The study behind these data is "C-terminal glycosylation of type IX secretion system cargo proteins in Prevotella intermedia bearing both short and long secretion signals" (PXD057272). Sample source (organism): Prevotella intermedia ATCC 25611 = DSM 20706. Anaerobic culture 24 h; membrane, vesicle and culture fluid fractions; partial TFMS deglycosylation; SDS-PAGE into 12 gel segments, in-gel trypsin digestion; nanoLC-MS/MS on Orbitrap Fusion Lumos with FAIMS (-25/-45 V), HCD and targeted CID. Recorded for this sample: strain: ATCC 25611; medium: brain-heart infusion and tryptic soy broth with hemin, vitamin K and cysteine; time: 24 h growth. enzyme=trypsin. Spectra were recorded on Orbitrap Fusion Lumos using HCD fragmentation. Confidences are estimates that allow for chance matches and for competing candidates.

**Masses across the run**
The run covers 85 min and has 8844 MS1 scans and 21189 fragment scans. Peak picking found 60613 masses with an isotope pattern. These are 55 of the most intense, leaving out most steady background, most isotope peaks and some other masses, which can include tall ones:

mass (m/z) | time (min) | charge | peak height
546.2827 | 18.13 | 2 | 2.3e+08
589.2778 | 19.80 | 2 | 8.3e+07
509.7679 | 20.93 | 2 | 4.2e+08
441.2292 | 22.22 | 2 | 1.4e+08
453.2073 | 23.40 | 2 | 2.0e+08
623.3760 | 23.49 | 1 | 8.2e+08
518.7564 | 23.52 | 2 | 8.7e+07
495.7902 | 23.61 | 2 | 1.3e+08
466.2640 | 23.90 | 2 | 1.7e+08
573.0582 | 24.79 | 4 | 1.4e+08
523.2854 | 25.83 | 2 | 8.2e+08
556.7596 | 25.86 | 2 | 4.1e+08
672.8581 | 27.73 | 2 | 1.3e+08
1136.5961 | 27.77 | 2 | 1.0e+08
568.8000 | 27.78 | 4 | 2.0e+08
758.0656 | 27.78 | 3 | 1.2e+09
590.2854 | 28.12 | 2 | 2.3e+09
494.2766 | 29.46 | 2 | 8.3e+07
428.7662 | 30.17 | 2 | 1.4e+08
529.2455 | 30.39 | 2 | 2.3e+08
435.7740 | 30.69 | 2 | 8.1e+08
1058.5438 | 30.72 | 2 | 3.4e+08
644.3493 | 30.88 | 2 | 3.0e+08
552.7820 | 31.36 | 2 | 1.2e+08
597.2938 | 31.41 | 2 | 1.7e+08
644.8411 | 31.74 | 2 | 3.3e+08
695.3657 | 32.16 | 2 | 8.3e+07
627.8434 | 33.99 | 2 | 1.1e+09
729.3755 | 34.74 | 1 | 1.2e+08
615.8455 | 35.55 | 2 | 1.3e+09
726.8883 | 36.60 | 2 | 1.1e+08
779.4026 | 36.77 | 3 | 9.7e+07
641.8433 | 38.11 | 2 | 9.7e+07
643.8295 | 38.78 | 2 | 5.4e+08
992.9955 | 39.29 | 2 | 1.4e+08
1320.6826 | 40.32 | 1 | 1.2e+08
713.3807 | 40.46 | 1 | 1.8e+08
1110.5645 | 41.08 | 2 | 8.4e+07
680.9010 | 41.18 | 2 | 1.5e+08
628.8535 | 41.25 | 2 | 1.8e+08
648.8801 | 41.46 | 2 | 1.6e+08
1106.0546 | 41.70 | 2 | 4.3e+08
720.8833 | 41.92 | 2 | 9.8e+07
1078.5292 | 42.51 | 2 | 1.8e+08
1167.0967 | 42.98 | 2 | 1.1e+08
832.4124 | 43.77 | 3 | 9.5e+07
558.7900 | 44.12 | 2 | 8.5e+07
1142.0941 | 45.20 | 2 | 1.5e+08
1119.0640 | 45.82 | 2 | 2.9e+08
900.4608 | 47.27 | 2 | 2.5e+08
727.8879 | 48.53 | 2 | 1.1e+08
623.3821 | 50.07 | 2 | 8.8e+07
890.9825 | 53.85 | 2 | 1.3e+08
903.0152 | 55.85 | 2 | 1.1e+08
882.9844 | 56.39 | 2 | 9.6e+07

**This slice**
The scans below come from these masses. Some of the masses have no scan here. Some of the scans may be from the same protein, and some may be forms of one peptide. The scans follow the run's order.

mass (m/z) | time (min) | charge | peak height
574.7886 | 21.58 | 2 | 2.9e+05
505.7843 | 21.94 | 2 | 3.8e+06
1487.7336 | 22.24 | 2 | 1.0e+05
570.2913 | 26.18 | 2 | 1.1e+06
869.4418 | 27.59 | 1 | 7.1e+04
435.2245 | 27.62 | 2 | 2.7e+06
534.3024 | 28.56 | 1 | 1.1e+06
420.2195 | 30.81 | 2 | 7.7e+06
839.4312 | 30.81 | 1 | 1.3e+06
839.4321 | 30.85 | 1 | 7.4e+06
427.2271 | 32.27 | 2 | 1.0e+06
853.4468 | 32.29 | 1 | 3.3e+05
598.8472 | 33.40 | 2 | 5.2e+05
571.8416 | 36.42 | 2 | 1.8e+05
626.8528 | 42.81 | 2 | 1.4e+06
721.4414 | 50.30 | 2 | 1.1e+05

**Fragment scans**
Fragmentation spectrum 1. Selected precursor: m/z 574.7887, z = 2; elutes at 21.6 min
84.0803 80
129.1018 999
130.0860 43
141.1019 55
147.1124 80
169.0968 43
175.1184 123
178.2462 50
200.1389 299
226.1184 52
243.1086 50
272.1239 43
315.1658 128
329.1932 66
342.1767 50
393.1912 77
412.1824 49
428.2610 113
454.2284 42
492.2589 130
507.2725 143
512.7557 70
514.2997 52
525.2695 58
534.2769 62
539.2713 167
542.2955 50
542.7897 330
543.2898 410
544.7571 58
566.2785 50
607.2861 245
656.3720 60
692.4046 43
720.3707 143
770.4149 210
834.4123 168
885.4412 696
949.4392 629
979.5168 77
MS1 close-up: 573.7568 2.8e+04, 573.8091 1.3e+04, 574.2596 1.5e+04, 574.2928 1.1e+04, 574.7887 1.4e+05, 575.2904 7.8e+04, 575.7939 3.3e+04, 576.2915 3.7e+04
Candidate sequences:
1. AKDNLDVAM(ox)R: 99%
Protein: N-acetylmuramoyl-L-alanine amidase (PI172_0819, A0AAD1BFW5)
Peaks accounted for: y1 +R at 175.1184 | y3 +AM(ox) at 393.1912 | y4 +V at 492.2589 | y5 +D at 607.2861 | y6 +L at 720.3707 | y7 +N at 834.4123 | y8 +D at 949.4392 | y9(2+) +K at 539.2713 | b2 +AK at 200.1389 | b3 +D at 315.1658 | b5 +NL at 542.2955 | y3-64 at 329.1932 | y4-64 at 428.2610 | y5-64 at 543.2898 | y6-64 at 656.3720 | y7-64 at 770.4149 | y8-64 at 885.4412 | y9-64(2+) at 507.2725 | b4-17 at 412.1824 | b5-17 at 525.2695 | a5 at 514.2997 | precursor-64(2+) at 542.7897 | precursor-17(2+) at 566.2785 | immonium K-17 at 84.0803

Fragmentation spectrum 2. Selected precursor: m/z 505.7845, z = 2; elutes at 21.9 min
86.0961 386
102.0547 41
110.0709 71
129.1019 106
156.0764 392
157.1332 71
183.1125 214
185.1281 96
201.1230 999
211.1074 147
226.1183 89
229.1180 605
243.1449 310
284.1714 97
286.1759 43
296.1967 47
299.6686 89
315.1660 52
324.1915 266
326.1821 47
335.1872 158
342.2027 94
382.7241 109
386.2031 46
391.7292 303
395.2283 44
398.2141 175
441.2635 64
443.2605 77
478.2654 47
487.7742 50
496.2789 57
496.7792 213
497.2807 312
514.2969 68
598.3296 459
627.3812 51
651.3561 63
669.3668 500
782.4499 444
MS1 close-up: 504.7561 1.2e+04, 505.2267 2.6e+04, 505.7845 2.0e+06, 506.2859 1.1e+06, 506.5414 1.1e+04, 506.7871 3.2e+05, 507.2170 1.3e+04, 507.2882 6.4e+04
Candidate sequences:
1. EVLATVNKH: 99%
Protein: Peptidylprolyl isomerase (CTM46_03885, A0A2D3LLV0)
Peaks accounted for: y1 +H at 156.0764 | y2 +K at 284.1714 | y3 +N at 398.2141 | y4 +V at 497.2807 | y5 +T at 598.3296 | y5(2+) at 299.6686 | y6 +A at 669.3668 | y6(2+) at 335.1872 | y7 +L at 782.4499 | y7(2+) at 391.7292 | y8(2+) +V at 441.2635 | b2 +EV at 229.1180 | b3 +L at 342.2027 | y6-18 at 651.3561 | y6-18(2+) at 326.1821 | y7-18(2+) at 382.7241 | b2-18 at 211.1074 | b3-18 at 324.1915 | b4-18 at 395.2283 | b5-18 at 496.2789 | a1 at 102.0547 | a2 at 201.1230 | precursor-18(2+) at 496.7792 | internal LA-28 at 157.1332 | internal LA at 185.1281 | internal NK at 243.1449 | internal LAT at 286.1759 | internal TVN at 315.1660 | internal ATVN at 386.2031 | internal TVNK at 443.2605 | immonium L/I at 86.0961 | immonium H at 110.0709

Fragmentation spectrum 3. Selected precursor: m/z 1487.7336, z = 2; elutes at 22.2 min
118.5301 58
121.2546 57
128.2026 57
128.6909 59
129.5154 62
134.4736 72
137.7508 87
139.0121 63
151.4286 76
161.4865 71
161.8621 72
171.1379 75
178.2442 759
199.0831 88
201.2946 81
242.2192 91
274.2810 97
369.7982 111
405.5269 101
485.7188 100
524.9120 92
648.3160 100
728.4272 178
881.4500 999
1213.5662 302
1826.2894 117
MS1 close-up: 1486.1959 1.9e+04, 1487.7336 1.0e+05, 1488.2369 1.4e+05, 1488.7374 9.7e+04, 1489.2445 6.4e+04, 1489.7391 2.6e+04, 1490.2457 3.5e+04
Candidate sequences: unidentified

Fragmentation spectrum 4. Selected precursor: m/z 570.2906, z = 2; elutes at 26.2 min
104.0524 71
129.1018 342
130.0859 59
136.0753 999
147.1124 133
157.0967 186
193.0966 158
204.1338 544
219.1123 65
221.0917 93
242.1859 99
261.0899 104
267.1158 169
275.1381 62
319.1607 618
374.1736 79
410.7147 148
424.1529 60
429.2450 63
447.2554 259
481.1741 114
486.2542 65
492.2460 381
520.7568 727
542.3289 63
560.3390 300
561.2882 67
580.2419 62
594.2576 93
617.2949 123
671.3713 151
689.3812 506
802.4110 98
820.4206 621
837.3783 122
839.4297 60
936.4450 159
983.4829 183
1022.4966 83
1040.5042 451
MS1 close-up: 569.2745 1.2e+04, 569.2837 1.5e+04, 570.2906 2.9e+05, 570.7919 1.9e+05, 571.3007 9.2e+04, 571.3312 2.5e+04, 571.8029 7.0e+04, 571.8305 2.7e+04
Candidate sequences:
1. VGYMELKDGK: 99%
Protein: Lipocalin-like domain-containing protein (CTI18_04615, A0A2G8IAY5)
Peaks accounted for: y1 +K at 147.1124 | y2 +G at 204.1338 | y3 +D at 319.1607 | y4 +K at 447.2554 | y5 +L at 560.3390 | y6 +E at 689.3812 | y7 +M at 820.4206 | y7(2+) at 410.7147 | y8 +Y at 983.4829 | y8(2+) at 492.2460 | y9 +G at 1040.5042 | y9(2+) at 520.7568 | b2 +VG at 157.0967 | b5 +YME at 580.2419 | b8 +LKD at 936.4450 | y1-17 at 130.0859 | y4-18 at 429.2450 | y5-18 at 542.3289 | y6-18 at 671.3713 | y7-18 at 802.4110 | y9-18 at 1022.4966 | a2 at 129.1018 | precursor-18(2+) at 561.2882 | internal GY-28 at 193.0966 | internal GY at 221.0917 | internal LK at 242.1859 | internal ME at 261.0899 | internal MEL at 374.1736 | internal YME at 424.1529 | internal GYME at 481.1741 | internal ELKD at 486.2542 | immonium M at 104.0524 | immonium Y at 136.0753

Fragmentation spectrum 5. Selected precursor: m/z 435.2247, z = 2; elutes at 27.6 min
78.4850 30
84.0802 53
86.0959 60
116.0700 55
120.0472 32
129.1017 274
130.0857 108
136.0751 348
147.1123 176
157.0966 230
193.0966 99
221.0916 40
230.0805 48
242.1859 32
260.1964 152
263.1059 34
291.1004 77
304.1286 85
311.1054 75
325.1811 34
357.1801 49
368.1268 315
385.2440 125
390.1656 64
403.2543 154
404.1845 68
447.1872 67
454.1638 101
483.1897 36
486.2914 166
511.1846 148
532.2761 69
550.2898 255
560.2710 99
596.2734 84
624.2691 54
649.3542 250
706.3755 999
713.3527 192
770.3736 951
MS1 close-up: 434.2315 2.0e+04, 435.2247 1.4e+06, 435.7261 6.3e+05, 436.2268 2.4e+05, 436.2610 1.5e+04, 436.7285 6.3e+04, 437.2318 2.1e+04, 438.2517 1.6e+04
Relative to scan 4, this peptide measures about 270.13 Da lighter. Shared peaks include that scan's b2 and y1. Shifted by that mass, divided by the ion's charge: scan 4's y7 to 550.2898 (y4 here), y8 to 713.3527 (y5 here), y8(2+) to 357.1801 (y5(2+) here), y9 to 770.3736 (y6 here).
Candidate sequences:
1. VGYM(ox)E(me)LK: 90%
Protein: Lipocalin-like domain-containing protein (CTI18_04615, A0A2G8IAY5)
Peaks accounted for: y1 +K at 147.1123 | y2 +L at 260.1964 | y3 +E(me) at 403.2543 | y4 +M(ox) at 550.2898 | y5 +Y at 713.3527 | y5(2+) at 357.1801 | y6 +G at 770.3736 | b2 +VG at 157.0966 | y1-17 at 130.0857 | y2-18 at 242.1859 | y3-18 at 385.2440 | y4-64 at 486.2914 | y4-18 at 532.2761 | y5-64 at 649.3542 | y5-64(2+) at 325.1811 | y6-64 at 706.3755 | a2 at 129.1017 | internal GY-28 at 193.0966 | internal GY at 221.0916 | internal M(ox)E(me)-28 at 263.1059 | internal M(ox)E(me) at 291.1004 | internal YM(ox) at 311.1054 | internal GYM(ox) at 368.1268 | internal M(ox)E(me)L at 404.1845 | internal YM(ox)E(me) at 454.1638 | internal GYM(ox)E(me) at 511.1846 | immonium K-17 at 84.0802 | immonium L/I at 86.0959 | immonium Y at 136.0751

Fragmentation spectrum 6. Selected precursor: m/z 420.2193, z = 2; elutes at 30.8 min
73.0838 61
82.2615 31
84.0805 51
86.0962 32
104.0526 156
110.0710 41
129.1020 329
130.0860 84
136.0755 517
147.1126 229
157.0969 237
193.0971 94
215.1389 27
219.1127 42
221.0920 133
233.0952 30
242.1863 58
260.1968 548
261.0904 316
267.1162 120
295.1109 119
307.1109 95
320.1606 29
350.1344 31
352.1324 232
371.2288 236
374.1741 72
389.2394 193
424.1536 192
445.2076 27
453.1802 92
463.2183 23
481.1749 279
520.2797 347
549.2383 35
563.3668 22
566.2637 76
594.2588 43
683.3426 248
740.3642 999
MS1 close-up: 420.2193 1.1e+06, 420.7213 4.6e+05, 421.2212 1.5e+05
Compared with scan 4, this peptide measures about 300.14 Da lighter. The peaks in common include that scan's b2 and y1. Moved by the same mass: scan 4's y5 to 260.1968 (y2 here), y6 to 389.2394 (y3 here), y7 to 520.2797 (y4 here), y8 to 683.3426 (y5 here), y9 to 740.3642 (y6 here).
Candidate sequences:
1. VGYMELK: 99%
Protein: Lipocalin-like domain-containing protein (CTI18_04615, A0A2G8IAY5)
Peaks accounted for: y1 +K at 147.1126 | y2 +L at 260.1968 | y3 +E at 389.2394 | y4 +M at 520.2797 | y5 +Y at 683.3426 | y6 +G at 740.3642 | b2 +VG at 157.0969 | b3 +Y at 320.1606 | y1-17 at 130.0860 | y2-18 at 242.1863 | y3-18 at 371.2288 | a2 at 129.1020 | internal GY-28 at 193.0971 | internal GY at 221.0920 | internal ME-28 at 233.0952 | internal ME at 261.0904 | internal YM-28 at 267.1162 | internal YM at 295.1109 | internal GYM at 352.1324 | internal MEL at 374.1741 | internal YME at 424.1536 | internal GYME at 481.1749 | immonium K-17 at 84.0805 | immonium L/I at 86.0962 | immonium M at 104.0526 | immonium Y at 136.0755

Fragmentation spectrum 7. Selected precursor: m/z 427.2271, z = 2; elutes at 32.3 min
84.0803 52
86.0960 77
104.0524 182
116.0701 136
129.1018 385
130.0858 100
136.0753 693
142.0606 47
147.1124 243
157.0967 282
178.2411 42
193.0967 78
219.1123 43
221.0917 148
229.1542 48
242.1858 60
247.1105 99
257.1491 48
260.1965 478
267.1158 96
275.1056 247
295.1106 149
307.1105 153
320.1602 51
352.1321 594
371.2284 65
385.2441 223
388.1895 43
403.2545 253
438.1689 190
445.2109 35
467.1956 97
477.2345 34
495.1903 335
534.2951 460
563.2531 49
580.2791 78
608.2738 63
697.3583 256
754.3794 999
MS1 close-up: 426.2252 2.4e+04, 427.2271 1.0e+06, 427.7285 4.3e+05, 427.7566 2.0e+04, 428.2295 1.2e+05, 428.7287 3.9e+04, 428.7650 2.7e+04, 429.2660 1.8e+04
Compared with scan 6, the neutral mass is about 14.02 Da heavier. Shared peaks include that scan's b2, b3, y1 and y2. Shifted by that mass: that scan's y3 to 403.2545, y4 to 534.2951, y5 to 697.3583, y6 to 754.3794.
Candidate sequences:
1. VGYME(me)LK: 90%
Protein: Lipocalin-like domain-containing protein (CTI18_04615, A0A2G8IAY5)
Peaks accounted for: y1 +K at 147.1124 | y2 +L at 260.1965 | y3 +E(me) at 403.2545 | y4 +M at 534.2951 | y5 +Y at 697.3583 | y6 +G at 754.3794 | b2 +VG at 157.0967 | b3 +Y at 320.1602 | y1-17 at 130.0858 | y2-18 at 242.1858 | y3-18 at 385.2441 | a2 at 129.1018 | internal GY-28 at 193.0967 | internal GY at 221.0917 | internal E(me)L-28 at 229.1542 | internal ME(me)-28 at 247.1105 | internal E(me)L at 257.1491 | internal YM-28 at 267.1158 | internal ME(me) at 275.1056 | internal YM at 295.1106 | internal GYM at 352.1321 | internal ME(me)L at 388.1895 | internal YME(me) at 438.1689 | internal GYME(me) at 495.1903 | immonium K-17 at 84.0803 | immonium L/I at 86.0960 | immonium M at 104.0524 | immonium Y at 136.0753

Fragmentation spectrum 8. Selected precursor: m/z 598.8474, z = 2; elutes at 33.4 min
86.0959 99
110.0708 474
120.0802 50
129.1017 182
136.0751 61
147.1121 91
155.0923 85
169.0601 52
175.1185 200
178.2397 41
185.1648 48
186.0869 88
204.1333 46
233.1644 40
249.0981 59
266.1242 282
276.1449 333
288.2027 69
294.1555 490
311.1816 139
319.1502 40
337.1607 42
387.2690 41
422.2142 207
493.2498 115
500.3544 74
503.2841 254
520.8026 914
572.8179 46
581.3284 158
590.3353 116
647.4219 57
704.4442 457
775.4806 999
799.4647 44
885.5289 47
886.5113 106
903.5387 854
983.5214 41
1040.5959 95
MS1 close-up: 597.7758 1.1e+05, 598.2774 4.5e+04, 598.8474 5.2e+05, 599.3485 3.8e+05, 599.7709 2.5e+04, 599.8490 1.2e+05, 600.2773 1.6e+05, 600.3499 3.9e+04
Candidate sequences:
1. GVHQAGFLVLR: 99%
Protein: N-acetylmuramoyl-L-alanine amidase (PI172_0819, A0AAD1BFW5)
Peaks accounted for: y1 +R at 175.1185 | y2 +L at 288.2027 | y3 +V at 387.2690 | y4 +L at 500.3544 | y5 +F at 647.4219 | y6 +G at 704.4442 | y7 +A at 775.4806 | y8 +Q at 903.5387 | y9 +H at 1040.5959 | y9(2+) at 520.8026 | b3 +GVH at 294.1555 | b4 +Q at 422.2142 | b5 +A at 493.2498 | y8-17 at 886.5113 | b3-18 at 276.1449 | a2 at 129.1017 | precursor-17(2+) at 590.3353 | internal HQ at 266.1242 | internal HQA at 337.1607 | immonium L/I at 86.0959 | immonium H at 110.0708 | immonium F at 120.0802

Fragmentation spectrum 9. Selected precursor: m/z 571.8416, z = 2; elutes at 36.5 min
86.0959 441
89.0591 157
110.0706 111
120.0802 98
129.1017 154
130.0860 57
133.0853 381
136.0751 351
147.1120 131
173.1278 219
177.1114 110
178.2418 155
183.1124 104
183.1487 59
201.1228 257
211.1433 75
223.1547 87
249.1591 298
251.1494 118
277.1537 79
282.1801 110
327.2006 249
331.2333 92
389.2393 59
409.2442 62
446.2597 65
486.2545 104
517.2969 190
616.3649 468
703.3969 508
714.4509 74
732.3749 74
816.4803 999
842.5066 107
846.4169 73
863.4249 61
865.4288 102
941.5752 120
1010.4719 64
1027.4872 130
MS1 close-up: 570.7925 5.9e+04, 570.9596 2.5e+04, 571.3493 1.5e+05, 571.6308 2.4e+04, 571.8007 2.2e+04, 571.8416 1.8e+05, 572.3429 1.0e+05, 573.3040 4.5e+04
Candidate sequences: none found

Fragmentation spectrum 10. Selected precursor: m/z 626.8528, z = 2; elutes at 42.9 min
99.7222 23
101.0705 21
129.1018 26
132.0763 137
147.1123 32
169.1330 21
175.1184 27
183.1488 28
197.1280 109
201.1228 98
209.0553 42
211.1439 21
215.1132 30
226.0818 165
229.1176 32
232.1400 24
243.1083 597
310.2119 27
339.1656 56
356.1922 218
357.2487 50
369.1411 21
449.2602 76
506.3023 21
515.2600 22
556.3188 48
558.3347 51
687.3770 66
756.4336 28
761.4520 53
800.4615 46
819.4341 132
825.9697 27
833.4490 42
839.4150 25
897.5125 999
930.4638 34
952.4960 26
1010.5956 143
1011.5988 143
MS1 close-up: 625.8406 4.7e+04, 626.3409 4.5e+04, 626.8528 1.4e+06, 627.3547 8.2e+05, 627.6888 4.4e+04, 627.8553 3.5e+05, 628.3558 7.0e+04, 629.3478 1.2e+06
Candidate sequences:
1. NQLPIENVLGR: 99%
Protein: N-acetylmuramoyl-L-alanine amidase (PI172_0819, A0AAD1BFW5)
Peaks accounted for: y1 +R at 175.1184 | y2 +G at 232.1400 | y5 +NVL at 558.3347 | y6 +E at 687.3770 | y7 +I at 800.4615 | y8 +P at 897.5125 | y8(2+) at 449.2602 | y9 +L at 1010.5956 | b2 +NQ at 243.1083 | b3 +L at 356.1922 | b2-17 at 226.0818 | b3-17 at 339.1656 | a2 at 215.1132 | internal LP-28 at 183.1488 | internal LP at 211.1439 | immonium Q at 101.0705 | y9 13C at 1011.5988

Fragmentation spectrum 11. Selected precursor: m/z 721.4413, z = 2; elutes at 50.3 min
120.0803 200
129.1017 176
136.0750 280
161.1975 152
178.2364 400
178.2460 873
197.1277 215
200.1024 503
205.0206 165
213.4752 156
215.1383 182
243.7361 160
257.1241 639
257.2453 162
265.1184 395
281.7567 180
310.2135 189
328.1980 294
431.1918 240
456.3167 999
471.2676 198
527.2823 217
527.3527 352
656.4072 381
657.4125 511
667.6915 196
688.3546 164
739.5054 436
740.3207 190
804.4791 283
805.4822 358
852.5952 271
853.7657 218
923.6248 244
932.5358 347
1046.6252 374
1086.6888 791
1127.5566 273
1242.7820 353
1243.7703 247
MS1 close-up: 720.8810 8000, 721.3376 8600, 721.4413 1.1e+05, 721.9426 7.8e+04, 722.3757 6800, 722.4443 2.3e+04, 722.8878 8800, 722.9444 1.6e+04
Candidate sequences:
1. AQGVYALVIAPIVK: 99%
Protein: Porin (PI172_1153, A0AAD1BIU4)
Peaks accounted for: y4 at 456.3167 | y5 +A at 527.3527 | y7 +VI at 739.5054 | y8 +L at 852.5952 | y9 +A at 923.6248 | y10 +Y at 1086.6888 | y12 +GV at 1242.7820 | b2 +AQ at 200.1024 | b3 +G at 257.1241 | y1-18 at 129.1017 | internal PIV at 310.2135 | immonium Y at 136.0750

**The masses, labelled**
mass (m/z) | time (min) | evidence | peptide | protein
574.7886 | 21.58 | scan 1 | AKDNLDVAM(ox)R | N-acetylmuramoyl-L-alanine amidase (A0AAD1BFW5)
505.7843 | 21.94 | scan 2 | EVLATVNKH | Peptidylprolyl isomerase (A0A2D3LLV0)
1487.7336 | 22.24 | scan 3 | no label | -
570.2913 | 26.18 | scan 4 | VGYMELKDGK | Lipocalin-like domain-containing protein (A0A2G8IAY5)
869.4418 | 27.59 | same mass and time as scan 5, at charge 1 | VGYM(ox)E(me)LK | Lipocalin-like domain-containing protein (A0A2G8IAY5)
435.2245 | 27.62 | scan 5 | VGYM(ox)E(me)LK | Lipocalin-like domain-containing protein (A0A2G8IAY5)
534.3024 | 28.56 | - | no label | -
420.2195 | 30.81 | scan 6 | VGYMELK | Lipocalin-like domain-containing protein (A0A2G8IAY5)
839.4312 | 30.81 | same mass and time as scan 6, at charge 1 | VGYMELK | Lipocalin-like domain-containing protein (A0A2G8IAY5)
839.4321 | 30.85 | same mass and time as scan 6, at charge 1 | VGYMELK | Lipocalin-like domain-containing protein (A0A2G8IAY5)
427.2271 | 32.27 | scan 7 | VGYME(me)LK | Lipocalin-like domain-containing protein (A0A2G8IAY5)
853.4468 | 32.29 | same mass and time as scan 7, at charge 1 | VGYME(me)LK | Lipocalin-like domain-containing protein (A0A2G8IAY5)
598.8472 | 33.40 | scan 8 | GVHQAGFLVLR | N-acetylmuramoyl-L-alanine amidase (A0AAD1BFW5)
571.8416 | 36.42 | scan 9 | no label | -
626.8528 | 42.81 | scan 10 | NQLPIENVLGR | N-acetylmuramoyl-L-alanine amidase (A0AAD1BFW5)
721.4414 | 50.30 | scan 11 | AQGVYALVIAPIVK | Porin (A0AAD1BIU4)

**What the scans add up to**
- Scans 1, 8 and 10: 3 peptides of N-acetylmuramoyl-L-alanine amidase (PI172_0819, A0AAD1BFW5). These scans cover residues 139-148, 209-219 and 280-290 of its 433 residues.
- Scans 4, 5, 6 and 7: 2 peptides of Lipocalin-like domain-containing protein (CTI18_04615, A0A2G8IAY5). These scans cover residues 133-142 of its 256 residues.